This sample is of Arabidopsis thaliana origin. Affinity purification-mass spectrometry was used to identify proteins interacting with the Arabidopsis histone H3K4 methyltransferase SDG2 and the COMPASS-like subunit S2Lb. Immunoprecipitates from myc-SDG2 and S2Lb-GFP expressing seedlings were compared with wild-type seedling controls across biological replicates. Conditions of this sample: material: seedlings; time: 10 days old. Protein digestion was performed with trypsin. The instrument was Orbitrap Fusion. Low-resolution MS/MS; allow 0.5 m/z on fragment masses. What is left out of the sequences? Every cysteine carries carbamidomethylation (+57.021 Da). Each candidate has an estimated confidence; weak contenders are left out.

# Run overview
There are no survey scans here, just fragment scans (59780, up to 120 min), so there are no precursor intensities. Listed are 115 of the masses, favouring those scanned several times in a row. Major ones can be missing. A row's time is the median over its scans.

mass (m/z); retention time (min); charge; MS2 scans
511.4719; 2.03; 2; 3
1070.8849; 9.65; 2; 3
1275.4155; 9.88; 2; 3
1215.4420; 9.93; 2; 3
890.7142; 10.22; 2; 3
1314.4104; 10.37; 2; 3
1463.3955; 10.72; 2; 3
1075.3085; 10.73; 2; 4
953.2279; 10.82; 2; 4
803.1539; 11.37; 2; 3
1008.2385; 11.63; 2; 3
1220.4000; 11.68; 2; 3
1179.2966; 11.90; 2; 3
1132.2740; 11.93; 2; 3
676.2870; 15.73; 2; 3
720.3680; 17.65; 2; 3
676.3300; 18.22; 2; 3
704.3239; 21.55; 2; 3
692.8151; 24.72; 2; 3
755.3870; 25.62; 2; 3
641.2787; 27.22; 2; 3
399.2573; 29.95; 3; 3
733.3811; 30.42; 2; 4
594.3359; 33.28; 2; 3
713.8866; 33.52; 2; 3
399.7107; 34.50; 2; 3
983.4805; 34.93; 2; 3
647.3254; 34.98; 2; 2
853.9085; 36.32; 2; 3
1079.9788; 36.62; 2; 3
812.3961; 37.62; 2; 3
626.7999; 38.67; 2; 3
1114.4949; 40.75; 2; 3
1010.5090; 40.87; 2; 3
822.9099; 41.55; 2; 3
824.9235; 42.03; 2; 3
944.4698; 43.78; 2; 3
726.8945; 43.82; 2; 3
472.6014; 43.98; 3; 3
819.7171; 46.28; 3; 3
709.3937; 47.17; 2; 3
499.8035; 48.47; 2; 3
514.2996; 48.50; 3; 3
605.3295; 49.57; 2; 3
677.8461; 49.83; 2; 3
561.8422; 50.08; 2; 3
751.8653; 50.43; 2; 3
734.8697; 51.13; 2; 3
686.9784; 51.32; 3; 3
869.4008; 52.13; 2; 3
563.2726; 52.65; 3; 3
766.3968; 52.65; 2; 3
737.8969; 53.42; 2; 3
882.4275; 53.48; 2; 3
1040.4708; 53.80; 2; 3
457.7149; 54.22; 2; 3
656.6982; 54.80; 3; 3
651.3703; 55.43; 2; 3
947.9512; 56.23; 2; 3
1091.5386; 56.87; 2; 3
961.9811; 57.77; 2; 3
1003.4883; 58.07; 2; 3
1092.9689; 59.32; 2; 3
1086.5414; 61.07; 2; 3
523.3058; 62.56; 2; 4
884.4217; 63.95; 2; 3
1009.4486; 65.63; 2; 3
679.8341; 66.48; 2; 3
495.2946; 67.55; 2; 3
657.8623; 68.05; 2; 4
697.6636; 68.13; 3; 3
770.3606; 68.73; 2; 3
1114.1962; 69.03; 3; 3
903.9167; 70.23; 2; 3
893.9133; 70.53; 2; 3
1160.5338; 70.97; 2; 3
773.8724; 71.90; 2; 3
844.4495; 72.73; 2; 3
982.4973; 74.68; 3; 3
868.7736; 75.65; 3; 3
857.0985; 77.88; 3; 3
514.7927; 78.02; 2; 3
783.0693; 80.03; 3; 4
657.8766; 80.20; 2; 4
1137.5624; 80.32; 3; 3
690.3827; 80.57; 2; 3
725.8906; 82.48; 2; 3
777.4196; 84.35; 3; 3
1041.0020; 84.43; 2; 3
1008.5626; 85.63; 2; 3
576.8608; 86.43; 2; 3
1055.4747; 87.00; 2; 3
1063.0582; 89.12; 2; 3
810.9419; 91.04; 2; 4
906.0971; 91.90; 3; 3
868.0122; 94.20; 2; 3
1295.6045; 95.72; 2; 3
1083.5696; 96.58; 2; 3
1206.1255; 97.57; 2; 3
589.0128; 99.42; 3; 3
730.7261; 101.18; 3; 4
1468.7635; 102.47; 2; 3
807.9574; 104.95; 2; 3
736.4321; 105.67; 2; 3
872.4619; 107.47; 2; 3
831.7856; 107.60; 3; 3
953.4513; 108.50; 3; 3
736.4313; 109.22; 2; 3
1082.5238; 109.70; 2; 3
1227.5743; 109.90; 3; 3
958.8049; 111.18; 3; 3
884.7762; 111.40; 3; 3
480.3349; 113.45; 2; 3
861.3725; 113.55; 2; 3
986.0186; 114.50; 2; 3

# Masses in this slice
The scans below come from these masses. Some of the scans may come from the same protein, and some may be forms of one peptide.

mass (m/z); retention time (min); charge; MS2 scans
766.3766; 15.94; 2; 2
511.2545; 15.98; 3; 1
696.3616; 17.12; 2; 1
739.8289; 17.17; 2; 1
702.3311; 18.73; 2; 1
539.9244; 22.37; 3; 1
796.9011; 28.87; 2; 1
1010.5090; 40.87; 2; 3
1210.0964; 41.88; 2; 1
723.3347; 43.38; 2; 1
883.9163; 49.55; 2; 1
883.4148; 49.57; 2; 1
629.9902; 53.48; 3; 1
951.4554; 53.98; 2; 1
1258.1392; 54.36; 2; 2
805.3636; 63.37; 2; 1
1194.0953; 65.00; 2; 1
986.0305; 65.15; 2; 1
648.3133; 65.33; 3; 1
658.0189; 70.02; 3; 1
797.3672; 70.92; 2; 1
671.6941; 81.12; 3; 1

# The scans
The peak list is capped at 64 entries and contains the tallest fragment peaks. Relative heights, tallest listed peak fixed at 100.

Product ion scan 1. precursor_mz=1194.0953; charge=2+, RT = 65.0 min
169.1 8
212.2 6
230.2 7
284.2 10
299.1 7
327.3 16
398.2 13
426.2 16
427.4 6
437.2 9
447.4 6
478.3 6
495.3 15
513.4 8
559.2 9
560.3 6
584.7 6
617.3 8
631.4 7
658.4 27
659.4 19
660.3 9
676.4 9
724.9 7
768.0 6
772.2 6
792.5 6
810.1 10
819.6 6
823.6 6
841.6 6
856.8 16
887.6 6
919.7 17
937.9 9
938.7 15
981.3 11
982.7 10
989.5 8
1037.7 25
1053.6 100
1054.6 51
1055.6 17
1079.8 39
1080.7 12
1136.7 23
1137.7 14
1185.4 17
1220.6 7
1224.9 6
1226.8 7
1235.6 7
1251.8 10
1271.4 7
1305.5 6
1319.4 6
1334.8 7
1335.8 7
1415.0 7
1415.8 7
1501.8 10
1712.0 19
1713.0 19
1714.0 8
Fragment ions: 617.3 = y5, 1053.6 = y9, 1251.8 = y11 +VV, 1501.8 = y13 +SY, 1712.0 = y15 +PI, 856.8 = y15 2+, 1079.8 = y19 2+, 230.2 = b2 +DN, 327.3 = b3 +P, 426.2 = b4 +V, 513.4 = b5 +S, 676.4 = b6 +Y, 1235.6 = b11, 1334.8 = b12 +V, 841.6 = y7-H2O, 212.2 = b2-H2O, 495.3 = b5-H2O, 658.4 = b6-H2O, 299.1 = a3, 398.2 = a4, 1136.7 = b10 or y20 2+, 1185.4 = p-H2O 2+, 427.4 = b4 isotope, 1054.6 = y9 isotope, 1335.8 = b12 isotope, 1713.0 = y15 isotope
What it could be:
1. DNPVSYPISYVVPPNKPEEDK (secure, 99%)
Protein: Tripeptidyl-peptidase 2 (TPP2, F4JVN6)

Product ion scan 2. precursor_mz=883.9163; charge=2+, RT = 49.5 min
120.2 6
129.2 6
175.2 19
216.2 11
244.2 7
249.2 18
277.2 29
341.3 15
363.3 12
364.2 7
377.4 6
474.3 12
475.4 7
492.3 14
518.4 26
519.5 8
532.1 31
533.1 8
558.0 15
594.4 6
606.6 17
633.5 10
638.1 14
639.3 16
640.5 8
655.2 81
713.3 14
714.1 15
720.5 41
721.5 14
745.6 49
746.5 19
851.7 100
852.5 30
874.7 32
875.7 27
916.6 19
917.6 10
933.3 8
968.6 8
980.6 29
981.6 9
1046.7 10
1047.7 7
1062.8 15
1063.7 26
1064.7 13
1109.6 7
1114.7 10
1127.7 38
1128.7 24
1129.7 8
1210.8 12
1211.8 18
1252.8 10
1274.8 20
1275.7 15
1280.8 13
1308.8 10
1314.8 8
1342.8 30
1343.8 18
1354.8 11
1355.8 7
Fragment ions: 175.2 = y1 +R, 518.4 = y4 +TNK, 633.5 = y5 +D, 720.5 = y6 +S, 980.6 = y8 +M[Oxidation]I, 1127.7 = y9 +F, 1274.8 = y10 +F, 638.1 = y10 2+, 745.6 = y12 2+ +SQ, 277.2 = b2 +FE, 364.2 = b3 +S, 492.3 = b4 +Q, 639.3 = b5 +F, 933.3 = b7 +FM[Oxidation], 1046.7 = b8 +I, 1109.6 = y9-H2O, 474.3 = b4-H2O, 249.2 = a2, 874.7 = p-H2O 2+, 519.5 = y4 isotope, 640.5 = b5 isotope, 721.5 = y6 isotope, 981.6 = y8 isotope, 1047.7 = b8 isotope, 1128.7 = y9 isotope, 1275.7 = y10 isotope
What it could be:
1. FESQFFM[Oxidation]ISDTNKR selected as M+1 (secure, 99%)
Protein: Tripeptidyl-peptidase 2 (TPP2, F4JVN6)

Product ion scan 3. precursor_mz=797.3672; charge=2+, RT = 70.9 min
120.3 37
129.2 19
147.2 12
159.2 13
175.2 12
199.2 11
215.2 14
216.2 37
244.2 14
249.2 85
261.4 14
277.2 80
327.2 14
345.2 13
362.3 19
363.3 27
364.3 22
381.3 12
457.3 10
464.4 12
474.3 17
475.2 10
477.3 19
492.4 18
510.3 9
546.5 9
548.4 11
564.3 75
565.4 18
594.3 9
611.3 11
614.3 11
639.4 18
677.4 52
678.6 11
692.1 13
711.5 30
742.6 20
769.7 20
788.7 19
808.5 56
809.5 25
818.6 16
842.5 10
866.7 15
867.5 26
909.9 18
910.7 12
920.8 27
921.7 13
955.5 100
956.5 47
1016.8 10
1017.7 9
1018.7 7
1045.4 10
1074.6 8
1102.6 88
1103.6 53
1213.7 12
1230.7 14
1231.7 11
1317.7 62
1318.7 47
Fragment ions: 147.2 = y1 +K, 261.4 = y2 +N, 362.3 = y3 +T, 477.3 = y4 +D, 564.3 = y5 +S, 677.4 = y6 +I, 808.5 = y7 +M, 955.5 = y8 +F, 1102.6 = y9 +F, 1230.7 = y10 +Q, 1317.7 = y11 +S, 277.2 = b2 +FE, 364.3 = b3 +S, 492.4 = b4 +Q, 639.4 = b5 +F, 129.2 = y1-H2O, 244.2 = y2-NH3, 1213.7 = y10-NH3, 474.3 = b4-H2O, 249.2 = a2, 464.4 = a4, 611.3 = a5, 788.7 = p-H2O 2+, 565.4 = y5 isotope, 678.6 = y6 isotope, 809.5 = y7 isotope, 956.5 = y8 isotope, 1103.6 = y9 isotope, 1231.7 = y10 isotope, 1318.7 = y11 isotope
What it could be:
1. FESQFFMISDTNK (secure, 99%)
Protein: Tripeptidyl-peptidase 2 (TPP2, F4JVN6)

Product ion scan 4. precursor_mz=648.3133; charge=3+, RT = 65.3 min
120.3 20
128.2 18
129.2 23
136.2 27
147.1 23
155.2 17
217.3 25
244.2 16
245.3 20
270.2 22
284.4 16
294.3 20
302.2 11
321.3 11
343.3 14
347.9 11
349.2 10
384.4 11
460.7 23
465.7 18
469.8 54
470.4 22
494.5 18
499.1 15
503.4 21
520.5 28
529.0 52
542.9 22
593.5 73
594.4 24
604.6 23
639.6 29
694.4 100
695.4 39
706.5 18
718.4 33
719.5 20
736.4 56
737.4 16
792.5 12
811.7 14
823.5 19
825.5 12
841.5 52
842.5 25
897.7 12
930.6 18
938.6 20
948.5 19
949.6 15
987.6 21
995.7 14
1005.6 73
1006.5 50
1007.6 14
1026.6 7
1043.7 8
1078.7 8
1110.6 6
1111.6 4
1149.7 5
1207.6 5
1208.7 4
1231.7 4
Fragment ions: 147.1 = y1 +K, 294.3 = y2 +F, 593.5 = y6, 694.4 = y7 +T, 347.9 = y7 2+, 841.5 = y8 +F, 938.6 = y9 +P, 469.8 = y9 2+, 995.7 = y10 +G, 1110.6 = y11 +D, 1207.6 = y12 +P, 604.6 = y12 2+, 270.2 = b2 +[Acetyl]-LN, 520.5 = b4 +LH, 736.4 = b6 +SE, 948.5 = b8 +PD, 1005.6 = b9 +G, 825.5 = b16 2+, 129.2 = y1-H2O, 823.5 = y8-H2O, 718.4 = b6-H2O, 930.6 = b8-H2O, 987.6 = b9-H2O, 494.5 = b9-H2O 2+, 542.9 = b10-H2O 2+, 1231.7 = b11-H2O, 128.2 = a1, 503.4 = b9 2+ or b4-NH3, 120.3 = imm F, 594.4 = y6 isotope, 695.4 = y7 isotope, 719.5 = b6-H2O isotope, 737.4 = b6 isotope, 842.5 = y8 isotope, 949.6 = b8 isotope, 1006.5 = b9 isotope, 1111.6 = y11 isotope, 1208.7 = y12 isotope
What it could be:
1. [Acetyl]-LNLHSEPDGPFTGNGAFK (favoured, 75%)
Protein: Tripeptidyl-peptidase 2 (TPP2, F4JVN6), if the peptide is right

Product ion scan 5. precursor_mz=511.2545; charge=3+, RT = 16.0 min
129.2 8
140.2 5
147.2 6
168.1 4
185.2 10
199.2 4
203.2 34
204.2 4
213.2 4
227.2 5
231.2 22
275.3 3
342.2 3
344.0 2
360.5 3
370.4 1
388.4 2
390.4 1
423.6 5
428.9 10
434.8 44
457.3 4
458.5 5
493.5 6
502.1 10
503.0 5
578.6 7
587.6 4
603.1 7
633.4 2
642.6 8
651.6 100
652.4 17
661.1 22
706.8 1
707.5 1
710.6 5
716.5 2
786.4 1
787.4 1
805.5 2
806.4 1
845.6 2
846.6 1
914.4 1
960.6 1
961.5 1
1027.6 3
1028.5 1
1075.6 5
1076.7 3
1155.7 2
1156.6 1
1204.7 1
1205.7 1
Fragment ions: 147.2 = y1 +K, 275.3 = y2 +K, 388.4 = y3 +L, 716.5 = y6 +AEK, 845.6 = y7 +E, 423.6 = y7 2+, 960.6 = y8 +D, 1075.6 = y9 +D, 1204.7 = y10 +E, 603.1 = y10 2+, 651.6 = y11 2+ +P, 434.8 = y11 3+, 231.2 = b2 +TE, 457.3 = b4 +PE, 129.2 = y1-H2O, 642.6 = y11-H2O 2+, 428.9 = y11-H2O 3+, 213.2 = b2-H2O, 203.2 = a2, 1076.7 = y9 isotope
What it could be:
1. TEPEDDEAEKLKK (secure, 99%)
Protein: Tripeptidyl-peptidase 2 (TPP2, F4JVN6)

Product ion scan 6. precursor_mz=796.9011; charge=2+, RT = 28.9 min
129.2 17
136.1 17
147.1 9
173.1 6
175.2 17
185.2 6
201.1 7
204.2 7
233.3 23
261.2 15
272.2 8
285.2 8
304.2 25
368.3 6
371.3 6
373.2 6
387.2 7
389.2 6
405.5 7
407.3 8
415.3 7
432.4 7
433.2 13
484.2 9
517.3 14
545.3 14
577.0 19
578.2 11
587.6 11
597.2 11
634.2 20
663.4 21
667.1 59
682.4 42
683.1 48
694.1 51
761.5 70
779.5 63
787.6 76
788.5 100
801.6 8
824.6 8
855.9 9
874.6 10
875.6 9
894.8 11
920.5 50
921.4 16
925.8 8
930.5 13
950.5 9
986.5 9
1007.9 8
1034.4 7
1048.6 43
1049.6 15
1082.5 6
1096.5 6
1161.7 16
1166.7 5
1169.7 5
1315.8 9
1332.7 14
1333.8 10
Fragment ions: 175.2 = y1 +R, 304.2 = y2 +E, 433.2 = y3 +E, 663.4 = y5 +TE, 920.5 = y7 +QE, 1048.6 = y8 +K, 1161.7 = y9 +L, 1332.7 = y11 +GN, 667.1 = y11 2+, 261.2 = b2 +FL, 432.4 = b4 +GN, 545.3 = b5 +L, 801.6 = b7 +KQ, 930.5 = b8 +E, 233.3 = a2, 517.3 = a5, 787.6 = p-H2O 2+, 921.4 = y7 isotope, 1049.6 = y8 isotope, 1333.8 = y11 isotope
What it could be:
1. FLGNLKQETEEER (secure, 99%)
Protein: Tripeptidyl-peptidase 2 (TPP2, F4JVN6)

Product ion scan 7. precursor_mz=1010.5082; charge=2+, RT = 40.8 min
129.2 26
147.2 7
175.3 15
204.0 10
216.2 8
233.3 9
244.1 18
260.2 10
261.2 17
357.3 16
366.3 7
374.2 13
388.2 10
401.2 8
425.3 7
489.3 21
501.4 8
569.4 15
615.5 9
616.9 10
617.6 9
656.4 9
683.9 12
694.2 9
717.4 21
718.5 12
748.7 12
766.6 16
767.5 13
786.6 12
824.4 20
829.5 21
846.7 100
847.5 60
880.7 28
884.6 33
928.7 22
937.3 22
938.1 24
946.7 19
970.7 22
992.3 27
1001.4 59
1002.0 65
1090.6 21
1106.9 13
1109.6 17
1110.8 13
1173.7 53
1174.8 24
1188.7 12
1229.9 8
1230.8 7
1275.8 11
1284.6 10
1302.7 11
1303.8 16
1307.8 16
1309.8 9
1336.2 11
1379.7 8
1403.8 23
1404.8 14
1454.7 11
Fragment ions: 147.2 = y1 +K, 260.2 = y2 +L, 388.2 = y3 +K, 717.4 = y6 +EAE, 1173.7 = y10, 1302.7 = y11 +E, 1403.8 = y12 +T, 766.6 = y13 2+ +K, 880.7 = y15 2+ +LD, 937.3 = y16 2+ +L, 261.2 = b2 +FL, 374.2 = b3 +L, 489.3 = b4 +D, 1188.7 = b10, 1303.8 = b11 +D, 129.2 = y1-H2O, 1284.6 = y11-H2O, 357.3 = b3-NH3, 829.5 = b7-H2O, 233.3 = a2, 1001.4 = p-H2O 2+, 1174.8 = y10 isotope, 1404.8 = y12 isotope
What it could be:
1. FLLDKTEPEDDEAEKLK (secure, 99%)
Protein: Tripeptidyl-peptidase 2 (TPP2, F4JVN6)

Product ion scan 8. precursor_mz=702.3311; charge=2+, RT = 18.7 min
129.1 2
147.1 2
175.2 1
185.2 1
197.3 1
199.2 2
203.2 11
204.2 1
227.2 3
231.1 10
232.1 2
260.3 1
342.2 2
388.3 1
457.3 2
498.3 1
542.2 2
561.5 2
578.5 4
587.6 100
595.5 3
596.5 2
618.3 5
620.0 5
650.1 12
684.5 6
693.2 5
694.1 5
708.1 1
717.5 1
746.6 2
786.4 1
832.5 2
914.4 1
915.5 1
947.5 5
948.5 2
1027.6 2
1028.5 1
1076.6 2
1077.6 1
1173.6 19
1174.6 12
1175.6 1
Compared with scan 5, the neutral mass is about 128.09 Da lighter. The peaks in common include scan 5's b2 and y1. Moved by the same mass, divided by the ion's charge: that scan's y3 to 260.3 (y2 here), y9 to 947.5 (y8 here), y10 to 1076.6 (y9 here), y11 2+ to 587.6 (y10 2+ here).
Fragment ions: 147.1 = y1 +K, 260.3 = y2 +L, 388.3 = y3 +K, 947.5 = y8, 1076.6 = y9 +E, 1173.6 = y10 +P, 587.6 = y10 2+, 231.1 = b2 +TE, 129.1 = y1-H2O, 578.5 = y10-H2O 2+, 203.2 = a2, 948.5 = y8 isotope, 1077.6 = y9 isotope, 1174.6 = y10 isotope
What it could be:
1. TEPEDDEAEKLK (secure, 99%)
Protein: Tripeptidyl-peptidase 2 (TPP2, F4JVN6)

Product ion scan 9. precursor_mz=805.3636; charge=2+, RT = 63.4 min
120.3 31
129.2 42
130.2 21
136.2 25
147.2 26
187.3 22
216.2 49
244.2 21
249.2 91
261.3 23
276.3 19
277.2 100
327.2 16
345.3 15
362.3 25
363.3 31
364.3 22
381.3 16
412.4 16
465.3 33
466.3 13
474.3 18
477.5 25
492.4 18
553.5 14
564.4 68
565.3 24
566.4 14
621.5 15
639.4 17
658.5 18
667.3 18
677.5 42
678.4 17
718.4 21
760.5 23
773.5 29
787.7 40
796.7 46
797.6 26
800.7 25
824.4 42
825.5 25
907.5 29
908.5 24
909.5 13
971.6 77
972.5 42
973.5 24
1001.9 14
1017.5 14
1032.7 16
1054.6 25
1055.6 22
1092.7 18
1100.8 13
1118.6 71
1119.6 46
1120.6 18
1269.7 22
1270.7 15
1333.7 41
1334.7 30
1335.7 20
Compared with scan 3, the neutral mass is about 15.99 Da heavier. Shared peaks include scan 3's b2, b4, b5, y1, y2, y3, y5 and y6. Moved by the same mass: scan 3's y7 to 824.4, y8 to 971.6, y9 to 1118.6, y11 to 1333.7.
Fragment ions: 147.2 = y1 +K, 261.3 = y2 +N, 362.3 = y3 +T, 564.4 = y5 +SD, 677.5 = y6 +I, 824.4 = y7 +M[Oxidation], 971.6 = y8 +F, 1118.6 = y9 +F, 1333.7 = y11 +SQ, 277.2 = b2 +FE, 492.4 = b4 +SQ, 639.4 = b5 +F, 129.2 = y1-H2O, 244.2 = y2-NH3, 345.3 = y3-NH3, 658.5 = y11-H2O 2+, 474.3 = b4-H2O, 621.5 = b5-H2O, 249.2 = a2, 477.5 = y4 or y8-H2O 2+, 796.7 = p-H2O 2+, 565.3 = y5 isotope, 678.4 = y6 isotope, 825.5 = y7 isotope, 972.5 = y8 isotope, 1119.6 = y9 isotope, 1334.7 = y11 isotope
What it could be:
1. FESQFFM[Oxidation]ISDTNK (secure, 99%)
Protein: Tripeptidyl-peptidase 2 (TPP2, F4JVN6)

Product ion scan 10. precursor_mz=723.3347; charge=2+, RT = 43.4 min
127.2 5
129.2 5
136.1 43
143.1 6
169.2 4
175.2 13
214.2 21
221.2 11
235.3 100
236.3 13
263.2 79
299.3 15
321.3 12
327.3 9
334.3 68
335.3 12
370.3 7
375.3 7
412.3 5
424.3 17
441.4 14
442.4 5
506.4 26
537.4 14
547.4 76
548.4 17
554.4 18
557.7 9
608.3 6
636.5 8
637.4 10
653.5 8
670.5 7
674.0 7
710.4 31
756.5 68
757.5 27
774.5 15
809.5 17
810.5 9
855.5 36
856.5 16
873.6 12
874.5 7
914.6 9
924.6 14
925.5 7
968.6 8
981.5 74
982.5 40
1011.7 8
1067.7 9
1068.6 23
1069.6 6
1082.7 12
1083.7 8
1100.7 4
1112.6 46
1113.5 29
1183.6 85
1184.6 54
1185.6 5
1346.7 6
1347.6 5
Fragment ions: 321.3 = y3 +SSK, 547.4 = y5 +PE, 710.4 = y6 +Y, 809.5 = y7 +V, 924.6 = y8 +D, 981.5 = y9 +G, 1112.6 = y10 +M, 1183.6 = y11 +A, 1346.7 = y12 +Y, 674.0 = y12 2+, 263.2 = b2 +VY, 334.3 = b3 +A, 637.4 = b6 +MGD, 129.2 = y1-H2O, 235.3 = a2, 968.6 = a9, 136.1 = imm Y, 548.4 = y5 isotope, 810.5 = y7 isotope, 925.5 = y8 isotope, 982.5 = y9 isotope, 1113.5 = y10 isotope, 1184.6 = y11 isotope, 1347.6 = y12 isotope
What it could be:
1. VYAMGDVYPESSK (secure, 99%)
Protein: Tripeptidyl-peptidase 2 (TPP2, F4JVN6)

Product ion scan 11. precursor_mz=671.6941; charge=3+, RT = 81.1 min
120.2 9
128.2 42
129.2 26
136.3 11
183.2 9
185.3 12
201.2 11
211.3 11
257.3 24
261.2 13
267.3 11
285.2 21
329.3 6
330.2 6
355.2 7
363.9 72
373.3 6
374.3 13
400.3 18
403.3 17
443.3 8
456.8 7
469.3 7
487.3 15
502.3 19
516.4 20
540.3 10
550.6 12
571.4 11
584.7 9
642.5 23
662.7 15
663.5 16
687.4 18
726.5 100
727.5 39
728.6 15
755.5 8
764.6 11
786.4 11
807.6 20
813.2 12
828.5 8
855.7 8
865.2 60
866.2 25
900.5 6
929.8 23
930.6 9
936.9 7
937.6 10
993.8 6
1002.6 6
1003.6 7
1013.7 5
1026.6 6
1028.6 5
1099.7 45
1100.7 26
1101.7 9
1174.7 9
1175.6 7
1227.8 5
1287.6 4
Fragment ions: 403.3 = y3 +NNR, 516.4 = y4 +L, 726.5 = y6 +PL, 363.9 = y6 2+, 1002.6 = y8 +YI, 1099.7 = y9 +P, 550.6 = y9 2+, 1227.8 = y10 +K, 443.3 = y11 3+ +V, 807.6 = y14 2+ +SAE, 865.2 = y15 2+ +D, 929.8 = y16 2+ +E, 285.2 = b2 +[Acetyl]-LE, 400.3 = b3 +D, 487.3 = b4 +S, 687.4 = b6 +AE, 786.4 = b7 +V, 1174.7 = b10 +KPY, 1287.6 = b11 +I, 267.3 = b2-H2O, 469.3 = b4-H2O, 540.3 = b5-H2O, 128.2 = a1, 257.3 = a2, 136.3 = imm Y, 727.5 = y6 isotope, 1100.7 = y9 isotope, 1175.6 = b10 isotope
What it could be:
1. [Acetyl]-LEDSAEVKPYIPLLNNR (probable, 85%)
Protein: Tripeptidyl-peptidase 2 (TPP2, F4JVN6)

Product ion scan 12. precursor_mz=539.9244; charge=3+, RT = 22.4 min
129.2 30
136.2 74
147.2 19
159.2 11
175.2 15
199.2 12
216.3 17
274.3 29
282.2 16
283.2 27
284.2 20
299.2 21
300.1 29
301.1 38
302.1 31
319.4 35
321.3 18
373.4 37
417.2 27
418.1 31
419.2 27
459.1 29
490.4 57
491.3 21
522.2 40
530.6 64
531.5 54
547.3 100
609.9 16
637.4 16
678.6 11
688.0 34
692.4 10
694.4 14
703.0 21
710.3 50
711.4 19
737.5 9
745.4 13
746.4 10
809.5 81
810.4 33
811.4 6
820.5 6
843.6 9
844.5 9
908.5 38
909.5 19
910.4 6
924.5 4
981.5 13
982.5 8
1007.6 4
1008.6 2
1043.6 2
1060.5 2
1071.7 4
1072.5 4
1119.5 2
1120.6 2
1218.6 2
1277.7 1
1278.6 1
Compared with scan 10, the neutral mass is about 172.10 Da heavier. Shared peaks include scan 10's y3, y5, y6, y7, y8 and y9.
Fragment ions: 147.2 = y1 +K, 321.3 = y3 +SS, 547.3 = y5 +PE, 274.3 = y5 2+, 710.3 = y6 +Y, 809.5 = y7 +V, 924.5 = y8 +D, 981.5 = y9 +G, 490.4 = b4, 637.4 = b5 +M[Oxidation], 319.4 = b5 2+, 694.4 = b6 +G, 908.5 = b8 +DV, 1071.7 = b9 +Y, 692.4 = y6-H2O, 136.2 = imm Y, 711.4 = y6 isotope, 810.4 = y7 isotope, 909.5 = b8 isotope, 982.5 = y9 isotope
What it could be:
1. RVYAM[Oxidation]GDVYPESSK (secure, 99%)
Protein: Tripeptidyl-peptidase 2 (TPP2, F4JVN6)

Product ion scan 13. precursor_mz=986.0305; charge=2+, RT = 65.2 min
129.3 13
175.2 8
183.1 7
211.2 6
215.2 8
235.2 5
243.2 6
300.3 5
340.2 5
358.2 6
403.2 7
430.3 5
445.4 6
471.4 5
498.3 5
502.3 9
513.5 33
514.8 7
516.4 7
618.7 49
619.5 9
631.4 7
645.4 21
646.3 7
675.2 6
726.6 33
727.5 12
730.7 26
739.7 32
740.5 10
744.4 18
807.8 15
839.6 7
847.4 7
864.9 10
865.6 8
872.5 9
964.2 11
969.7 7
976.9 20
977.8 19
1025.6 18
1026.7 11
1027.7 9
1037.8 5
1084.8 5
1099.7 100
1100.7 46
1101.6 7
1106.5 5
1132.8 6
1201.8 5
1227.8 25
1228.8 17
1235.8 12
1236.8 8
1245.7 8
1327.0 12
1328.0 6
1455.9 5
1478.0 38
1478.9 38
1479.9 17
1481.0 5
Compared with scan 11, this peptide measures about 42.01 Da lighter. Recurring here: that scan's y3, y6, y9, y10, y14 2+ and y15 2+. Shifted by that mass: scan 11's b2 to 243.2, b3 to 358.2, b4 to 445.4, b6 to 645.4, b7 to 744.4.
Fragment ions: 175.2 = y1 +R, 403.2 = y3 +NN, 726.6 = y6 +PLL, 839.6 = y7 +I, 1099.7 = y9 +PY, 1227.8 = y10 +K, 1327.0 = y11 +V, 807.8 = y14 2+ +SAE, 864.9 = y15 2+ +D, 243.2 = b2 +LE, 358.2 = b3 +D, 445.4 = b4 +S, 645.4 = b6 +AE, 744.4 = b7 +V, 872.5 = b8 +K, 969.7 = b9 +P, 1132.8 = b10 +Y, 1245.7 = b11 +I, 340.2 = b3-H2O, 215.2 = a2, 646.3 = b6 isotope, 727.5 = y6 isotope, 1100.7 = y9 isotope, 1228.8 = y10 isotope, 1328.0 = y11 isotope
What it could be:
1. LEDSAEVKPYIPLLNNR (secure, 99%)
Protein: Tripeptidyl-peptidase 2 (TPP2, F4JVN6)

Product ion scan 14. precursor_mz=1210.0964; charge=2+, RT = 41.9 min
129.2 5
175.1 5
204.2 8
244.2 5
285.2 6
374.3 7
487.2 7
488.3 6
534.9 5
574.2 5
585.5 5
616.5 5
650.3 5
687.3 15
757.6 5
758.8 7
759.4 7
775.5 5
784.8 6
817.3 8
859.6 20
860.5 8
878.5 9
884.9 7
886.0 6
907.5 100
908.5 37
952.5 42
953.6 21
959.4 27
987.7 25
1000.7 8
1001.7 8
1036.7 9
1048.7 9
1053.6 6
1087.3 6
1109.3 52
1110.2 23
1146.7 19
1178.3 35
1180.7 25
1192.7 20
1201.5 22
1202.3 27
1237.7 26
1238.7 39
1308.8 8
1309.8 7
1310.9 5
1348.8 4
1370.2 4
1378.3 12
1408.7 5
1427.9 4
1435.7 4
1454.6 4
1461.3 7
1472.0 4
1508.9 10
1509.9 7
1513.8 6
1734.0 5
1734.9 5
Fragment ions: 616.5 = y5, 1000.7 = y9, 1508.9 = y13, 987.7 = y17 2+, 1109.3 = y20 2+ +AGD, 574.2 = b6, 1048.7 = b10, 959.4 = b18 2+, 687.3 = b7 or y6, 1509.9 = y13 isotope
What it could be:
1. SDAGDKISHHEEIIEAANEVVR (secure, 99%)
Protein: Tripeptidyl-peptidase 2 (TPP2, F4JVN6)

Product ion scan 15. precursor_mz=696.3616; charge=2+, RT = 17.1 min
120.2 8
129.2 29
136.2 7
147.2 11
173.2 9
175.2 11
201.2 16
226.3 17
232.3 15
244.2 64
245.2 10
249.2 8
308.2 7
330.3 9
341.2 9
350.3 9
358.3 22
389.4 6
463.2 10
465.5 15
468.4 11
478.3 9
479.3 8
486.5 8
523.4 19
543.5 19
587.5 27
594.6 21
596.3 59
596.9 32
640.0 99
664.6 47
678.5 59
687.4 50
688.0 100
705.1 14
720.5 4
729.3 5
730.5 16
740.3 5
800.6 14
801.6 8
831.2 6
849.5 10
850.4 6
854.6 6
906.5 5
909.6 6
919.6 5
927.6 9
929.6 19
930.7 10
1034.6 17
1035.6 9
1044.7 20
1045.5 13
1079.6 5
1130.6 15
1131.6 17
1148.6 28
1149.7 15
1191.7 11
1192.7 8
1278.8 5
Fragment ions: 147.2 = y1 +K, 244.2 = y2 +P, 358.3 = y3 +N, 486.5 = y4 +K, 543.5 = y5 +G, 800.6 = y7 +KE, 929.6 = y8 +E, 465.5 = y8 2+, 1044.7 = y9 +D, 1191.7 = y10 +F, 596.3 = y10 2+, 1278.8 = y11 +S, 640.0 = y11 2+, 201.2 = b2 +LS, 463.2 = b4 +FD, 720.5 = b6 +EK, 849.5 = b7 +E, 906.5 = b8 +G, 1034.6 = b9 +K, 1148.6 = b10 +N, 129.2 = y1-H2O, 226.3 = y2-H2O, 341.2 = y3-NH3, 468.4 = y4-H2O, 587.5 = y10-H2O 2+, 330.3 = b3-H2O, 1130.6 = b10-H2O, 1131.6 = b10-NH3, 173.2 = a2, 687.4 = p-H2O 2+, 120.2 = imm F, 801.6 = y7 isotope, 850.4 = b7 isotope, 930.7 = y8 isotope, 1035.6 = b9 isotope, 1045.5 = y9 isotope, 1149.7 = b10 isotope, 1192.7 = y10 isotope
What it could be:
1. LSFDEKEGKNPK (secure, 99%)
Protein: Tripeptidyl-peptidase 2 (TPP2, F4JVN6)

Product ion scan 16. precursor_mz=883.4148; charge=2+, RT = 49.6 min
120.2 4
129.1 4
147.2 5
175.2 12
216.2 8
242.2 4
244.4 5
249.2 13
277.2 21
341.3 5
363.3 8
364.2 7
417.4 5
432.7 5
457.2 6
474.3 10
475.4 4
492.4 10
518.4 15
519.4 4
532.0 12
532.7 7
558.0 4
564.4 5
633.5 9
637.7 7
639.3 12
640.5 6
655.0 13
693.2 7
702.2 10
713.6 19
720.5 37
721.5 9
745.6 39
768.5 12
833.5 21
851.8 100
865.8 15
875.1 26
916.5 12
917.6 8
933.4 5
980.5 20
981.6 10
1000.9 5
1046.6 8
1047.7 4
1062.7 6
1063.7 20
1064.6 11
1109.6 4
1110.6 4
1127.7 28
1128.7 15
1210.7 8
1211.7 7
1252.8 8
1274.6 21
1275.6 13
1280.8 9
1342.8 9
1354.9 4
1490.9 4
Compared with scan 9, this peptide measures about 156.10 Da heavier. The peaks in common include that scan's b2, b4 and b5. Shifted by that mass: scan 9's y2 to 417.4 (y3 here), y3 to 518.4 (y4 here), y5 to 720.5 (y6 here), y6 to 833.5 (y7 here), y7 to 980.5 (y8 here).
Fragment ions: 175.2 = y1 +R, 417.4 = y3 +NK, 518.4 = y4 +T, 633.5 = y5 +D, 720.5 = y6 +S, 833.5 = y7 +I, 980.5 = y8 +M[Oxidation], 1127.7 = y9 +F, 564.4 = y9 2+, 1274.6 = y10 +F, 702.2 = y11 2+ +Q, 745.6 = y12 2+ +S, 277.2 = b2 +FE, 364.2 = b3 +S, 492.4 = b4 +Q, 639.3 = b5 +F, 933.4 = b7 +FM[Oxidation], 1046.6 = b8 +I, 1109.6 = y9-H2O, 474.3 = b4-H2O, 768.5 = b6-H2O, 916.5 = b7-NH3, 249.2 = a2, 519.4 = y4 isotope, 721.5 = y6 isotope, 917.6 = b7-NH3 isotope, 981.6 = y8 isotope, 1047.7 = b8 isotope, 1128.7 = y9 isotope, 1275.6 = y10 isotope
What it could be:
1. FESQFFM[Oxidation]ISDTNKR (secure, 99%)
Protein: Tripeptidyl-peptidase 2 (TPP2, F4JVN6)

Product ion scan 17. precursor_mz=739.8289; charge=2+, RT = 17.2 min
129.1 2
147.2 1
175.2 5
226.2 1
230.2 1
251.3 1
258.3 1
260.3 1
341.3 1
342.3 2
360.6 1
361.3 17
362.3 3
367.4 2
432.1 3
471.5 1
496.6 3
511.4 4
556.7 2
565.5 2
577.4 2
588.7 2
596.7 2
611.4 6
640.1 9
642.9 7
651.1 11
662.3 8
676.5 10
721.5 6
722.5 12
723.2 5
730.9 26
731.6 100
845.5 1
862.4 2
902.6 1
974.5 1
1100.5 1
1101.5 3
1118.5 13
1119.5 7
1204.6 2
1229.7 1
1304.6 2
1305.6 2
Fragment ions: 175.2 = y1 +R, 361.3 = y2 +W, 577.4 = y4 +SE, 367.4 = y5 2+ +R, 496.6 = y7 2+ +EE, 611.4 = y9 2+ +TE, 1118.5 = b9, 1304.6 = b10 +W, 1100.5 = b9-H2O, 1101.5 = b9-NH3, 230.2 = a2, 730.9 = p-H2O 2+, 362.3 = y2 isotope, 1119.5 = b9 isotope, 1305.6 = b10 isotope
What it could be:
1. QETEEERSEWR (secure, 99%)
Protein: Tripeptidyl-peptidase 2 (TPP2, F4JVN6)

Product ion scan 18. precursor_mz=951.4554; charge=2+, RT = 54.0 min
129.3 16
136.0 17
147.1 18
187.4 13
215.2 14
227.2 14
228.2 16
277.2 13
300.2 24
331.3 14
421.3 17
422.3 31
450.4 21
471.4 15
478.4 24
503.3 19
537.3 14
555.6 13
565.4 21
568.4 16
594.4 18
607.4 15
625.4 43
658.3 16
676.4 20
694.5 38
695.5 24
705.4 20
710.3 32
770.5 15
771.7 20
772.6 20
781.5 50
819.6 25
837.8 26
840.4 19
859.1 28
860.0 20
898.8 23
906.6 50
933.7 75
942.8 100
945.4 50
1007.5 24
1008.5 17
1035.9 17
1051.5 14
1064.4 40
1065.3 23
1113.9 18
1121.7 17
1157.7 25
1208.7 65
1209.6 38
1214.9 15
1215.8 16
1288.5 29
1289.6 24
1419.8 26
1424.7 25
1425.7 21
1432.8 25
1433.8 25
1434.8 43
Fragment ions: 147.1 = y1 +K, 422.3 = y4 +GAF, 537.3 = y5 +N[Deamidated], 594.4 = y6 +G, 1208.7 = y12, 1424.7 = y14 +SE, 781.5 = y15 2+ +H, 228.2 = b2 +LN, 478.4 = b4 +LH, 565.4 = b5 +S, 694.5 = b6 +E, 906.6 = b8 +PD, 129.3 = y1-H2O, 277.2 = y2-NH3, 676.4 = b6-H2O, 450.4 = a4, 942.8 = p-H2O 2+, 1209.6 = y12 isotope, 1425.7 = y14 isotope
What it could be:
1. LNLHSEPDGPFTGN[Deamidated]GAFK (secure, 98%)
Protein: Tripeptidyl-peptidase 2 (TPP2, F4JVN6)

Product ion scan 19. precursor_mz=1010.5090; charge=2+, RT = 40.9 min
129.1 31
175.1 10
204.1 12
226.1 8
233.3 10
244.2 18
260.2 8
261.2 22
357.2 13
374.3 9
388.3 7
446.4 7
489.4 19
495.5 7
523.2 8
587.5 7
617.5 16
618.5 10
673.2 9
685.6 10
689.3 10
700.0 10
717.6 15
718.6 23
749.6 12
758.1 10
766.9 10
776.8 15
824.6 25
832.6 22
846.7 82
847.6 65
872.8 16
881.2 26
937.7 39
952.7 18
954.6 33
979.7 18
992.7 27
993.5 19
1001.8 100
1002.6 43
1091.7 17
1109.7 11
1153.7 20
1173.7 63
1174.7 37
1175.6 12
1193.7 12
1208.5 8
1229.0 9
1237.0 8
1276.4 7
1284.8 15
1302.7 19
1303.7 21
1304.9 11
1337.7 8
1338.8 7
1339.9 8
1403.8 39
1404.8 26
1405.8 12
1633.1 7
Same precursor as scan 7 and at about the same time. The peaks in common include that scan's b3, b4, b11, y3, y6, y10, y11 and y12.
Fragment ions: 388.3 = y3 +KLK, 717.6 = y6 +EAE, 832.6 = y7 +D, 1173.7 = y10 +PED, 587.5 = y10 2+, 1302.7 = y11 +E, 1403.8 = y12 +T, 261.2 = b2 +FL, 374.3 = b3 +L, 489.4 = b4 +D, 617.5 = b5 +K, 718.6 = b6 +T, 1303.7 = b11, 129.1 = y1-H2O, 244.2 = b2-NH3, 233.3 = a2, 1001.8 = p-H2O 2+, 1174.7 = y10 isotope, 1404.8 = y12 isotope
What it could be:
1. FLLDKTEPEDDEAEKLK (secure, 99%)
Protein: Tripeptidyl-peptidase 2 (TPP2, F4JVN6)

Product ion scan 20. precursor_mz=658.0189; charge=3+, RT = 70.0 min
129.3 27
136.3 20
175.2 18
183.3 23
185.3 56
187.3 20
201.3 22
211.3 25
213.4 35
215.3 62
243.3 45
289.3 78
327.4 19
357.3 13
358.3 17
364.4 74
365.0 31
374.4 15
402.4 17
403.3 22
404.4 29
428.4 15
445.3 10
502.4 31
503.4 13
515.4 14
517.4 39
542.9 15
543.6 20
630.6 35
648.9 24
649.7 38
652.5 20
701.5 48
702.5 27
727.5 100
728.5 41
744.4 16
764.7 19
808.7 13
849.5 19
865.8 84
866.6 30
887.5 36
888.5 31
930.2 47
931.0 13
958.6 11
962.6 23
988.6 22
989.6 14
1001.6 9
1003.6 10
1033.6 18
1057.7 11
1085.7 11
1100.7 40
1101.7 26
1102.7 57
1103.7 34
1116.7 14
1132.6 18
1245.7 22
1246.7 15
Against scan 13, this peptide measures about 0.99 Da heavier. Shared peaks include scan 13's b2, b3, b4, b7, b10, b11 and y1.
Fragment ions: 175.2 = y1 +R, 289.3 = y2 +N, 404.4 = y3 +N[Deamidated], 517.4 = y4 +L, 630.6 = y5 +L, 727.5 = y6 +P, 364.4 = y6 2+, 1003.6 = y8 +YI, 502.4 = y8 2+, 1100.7 = y9 +P, 764.7 = y13 2+, 865.8 = y15 2+ +DS, 930.2 = y16 2+ +E, 243.3 = b2 +LE, 358.3 = b3 +D, 445.3 = b4 +S, 744.4 = b7 +AEV, 1132.6 = b10 +KPY, 1245.7 = b11 +I, 215.3 = a2, 652.5 = p-H2O 3+, 136.3 = imm Y, 1101.7 = y9 isotope, 1246.7 = b11 isotope
What it could be:
1. LEDSAEVKPYIPLLN[Deamidated]NR (probable, 85%)
2. LEDSAEVKPYIPLLNN[Deamidated]R (outside chance, 10%)
Protein: Tripeptidyl-peptidase 2 (TPP2, F4JVN6)

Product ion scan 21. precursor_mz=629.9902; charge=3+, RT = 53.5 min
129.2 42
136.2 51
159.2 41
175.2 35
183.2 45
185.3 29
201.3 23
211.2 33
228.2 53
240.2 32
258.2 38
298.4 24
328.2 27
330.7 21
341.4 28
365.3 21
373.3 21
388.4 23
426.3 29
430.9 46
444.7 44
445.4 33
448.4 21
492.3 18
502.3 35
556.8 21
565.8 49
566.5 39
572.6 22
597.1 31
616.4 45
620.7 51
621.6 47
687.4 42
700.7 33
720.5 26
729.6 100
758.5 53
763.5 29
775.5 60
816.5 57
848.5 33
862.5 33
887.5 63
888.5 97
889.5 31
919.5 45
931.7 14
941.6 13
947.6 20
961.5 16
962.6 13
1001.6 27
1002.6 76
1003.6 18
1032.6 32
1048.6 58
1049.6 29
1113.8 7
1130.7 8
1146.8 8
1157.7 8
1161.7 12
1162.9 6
Fragment ions: 175.2 = y1 +R, 373.3 = y3 +VV, 502.3 = y4 +E, 616.4 = y5 +N, 687.4 = y6 +A, 758.5 = y7 +A, 887.5 = y8 +E, 1113.8 = y10 +II, 775.5 = b6, 388.4 = b6 2+, 888.5 = b7 +I, 1001.6 = b8 +I, 1130.7 = b9 +E, 565.8 = b9 2+, 556.8 = b9-H2O 2+, 444.7 = y8 2+ or b7 2+, 889.5 = b7 isotope
What it could be:
1. [Acetyl]-ISHHEEIIEAANEVVR (outside chance, 25%)
Protein: Tripeptidyl-peptidase 2 (TPP2, F4JVN6), if the peptide is right

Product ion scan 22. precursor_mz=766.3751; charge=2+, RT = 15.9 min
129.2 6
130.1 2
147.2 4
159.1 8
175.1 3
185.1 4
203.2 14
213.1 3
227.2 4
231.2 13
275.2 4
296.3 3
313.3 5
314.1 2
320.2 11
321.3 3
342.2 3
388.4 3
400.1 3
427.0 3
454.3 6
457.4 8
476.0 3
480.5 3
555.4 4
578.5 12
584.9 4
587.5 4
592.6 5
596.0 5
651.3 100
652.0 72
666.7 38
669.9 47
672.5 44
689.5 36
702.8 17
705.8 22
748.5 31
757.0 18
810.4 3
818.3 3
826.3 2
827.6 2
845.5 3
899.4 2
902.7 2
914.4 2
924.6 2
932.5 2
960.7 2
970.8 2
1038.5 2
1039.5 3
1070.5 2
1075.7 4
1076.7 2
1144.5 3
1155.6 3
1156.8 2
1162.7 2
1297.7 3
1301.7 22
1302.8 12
Same neutral mass as scan 5, at another charge and at about the same time. Recurring here: that scan's b4, y1, y2, y3, y7, y8, y9 and y11 2+.
Fragment ions: 147.2 = y1 +K, 275.2 = y2 +K, 388.4 = y3 +L, 845.5 = y7, 960.7 = y8 +D, 1075.7 = y9 +D, 1301.7 = y11 +PE, 651.3 = y11 2+, 231.2 = b2 +TE, 457.4 = b4 +PE, 1144.5 = b10, 129.2 = y1-H2O, 827.6 = y7-H2O, 213.1 = b2-H2O, 203.2 = a2, 1076.7 = y9 isotope, 1302.8 = y11 isotope
What it could be:
1. TEPEDDEAEKLKK (secure, 98%)
Protein: Tripeptidyl-peptidase 2 (TPP2, F4JVN6)

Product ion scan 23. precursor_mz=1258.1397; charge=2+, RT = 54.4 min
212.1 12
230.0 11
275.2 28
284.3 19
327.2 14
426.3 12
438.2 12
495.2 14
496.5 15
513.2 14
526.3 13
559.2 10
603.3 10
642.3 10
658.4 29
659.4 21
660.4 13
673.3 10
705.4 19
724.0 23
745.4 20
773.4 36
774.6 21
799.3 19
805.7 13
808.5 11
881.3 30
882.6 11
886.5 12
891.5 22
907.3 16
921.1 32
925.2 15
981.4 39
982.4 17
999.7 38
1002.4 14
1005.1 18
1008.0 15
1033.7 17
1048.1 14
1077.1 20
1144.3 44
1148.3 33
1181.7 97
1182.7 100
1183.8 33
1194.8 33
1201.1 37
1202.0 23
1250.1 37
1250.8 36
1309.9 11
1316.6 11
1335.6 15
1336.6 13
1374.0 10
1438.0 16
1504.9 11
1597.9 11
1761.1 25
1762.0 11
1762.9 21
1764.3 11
Compared with scan 1, this peptide measures about 128.09 Da heavier. Recurring here: scan 1's b2, b3, b4 and b5. Shifted by that mass: scan 1's y5 to 745.4 (y6 here), y9 to 1181.7 (y10 here).
Fragment ions: 275.2 = y2 +KK, 745.4 = y6, 1181.7 = y10, 1002.4 = y17 2+, 1201.1 = y21 2+, 230.0 = b2 +DN, 327.2 = b3 +P, 426.3 = b4 +V, 513.2 = b5 +S, 773.4 = b7 +YP, 886.5 = b8 +I, 212.1 = b2-H2O, 495.2 = b5-H2O, 658.4 = b6-H2O, 1316.6 = b12-H2O, 1250.1 = p-NH3 2+, 774.6 = b7 isotope
What it could be:
1. DNPVSYPISYVVPPNKPEEDKK (probable, 90%)
Protein: Tripeptidyl-peptidase 2 (TPP2, F4JVN6)

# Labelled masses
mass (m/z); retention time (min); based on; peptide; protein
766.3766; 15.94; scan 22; TEPEDDEAEKLKK; TPP2
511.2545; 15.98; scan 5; TEPEDDEAEKLKK; TPP2
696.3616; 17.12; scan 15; LSFDEKEGKNPK; TPP2
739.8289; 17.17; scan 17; QETEEERSEWR; TPP2
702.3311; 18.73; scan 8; TEPEDDEAEKLK; TPP2
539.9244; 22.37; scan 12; RVYAM[Oxidation]GDVYPESSK; TPP2
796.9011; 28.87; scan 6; FLGNLKQETEEER; TPP2
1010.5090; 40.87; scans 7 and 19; FLLDKTEPEDDEAEKLK; TPP2
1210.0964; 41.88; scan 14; SDAGDKISHHEEIIEAANEVVR; TPP2
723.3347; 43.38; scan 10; VYAMGDVYPESSK; TPP2
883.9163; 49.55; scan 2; FESQFFM[Oxidation]ISDTNKR selected as M+1; TPP2
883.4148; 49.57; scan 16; FESQFFM[Oxidation]ISDTNKR; TPP2
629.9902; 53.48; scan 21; [Acetyl]-ISHHEEIIEAANEVVR (only a guess); TPP2, if the peptide is right
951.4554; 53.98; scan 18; LNLHSEPDGPFTGN[Deamidated]GAFK; TPP2
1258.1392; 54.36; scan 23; DNPVSYPISYVVPPNKPEEDKK; TPP2
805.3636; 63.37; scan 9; FESQFFM[Oxidation]ISDTNK; TPP2
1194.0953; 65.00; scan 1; DNPVSYPISYVVPPNKPEEDK; TPP2
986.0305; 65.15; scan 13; LEDSAEVKPYIPLLNNR; TPP2
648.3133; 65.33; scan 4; [Acetyl]-LNLHSEPDGPFTGNGAFK (uncertain); TPP2, if the peptide is right
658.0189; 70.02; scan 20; LEDSAEVKPYIPLLN[Deamidated]NR (site uncertain); TPP2
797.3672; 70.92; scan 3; FESQFFMISDTNK; TPP2
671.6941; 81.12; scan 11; [Acetyl]-LEDSAEVKPYIPLLNNR; TPP2

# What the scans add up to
- Scans 1, 2, 3, 5, 6, 7, 8, 9, 10, 11, 12, 13, 14, 15, 16, 17, 18, 19, 20, 22 and 23: 15 peptides of Tripeptidyl-peptidase 2 (TPP2, F4JVN6). These scans cover residues 951-967, 973-999, 1038-1055, 1096-1129, 1155-1171, 1199-1220 and 1230-1247 of its 1380 residues. Scans 4 and 21 may belong here too.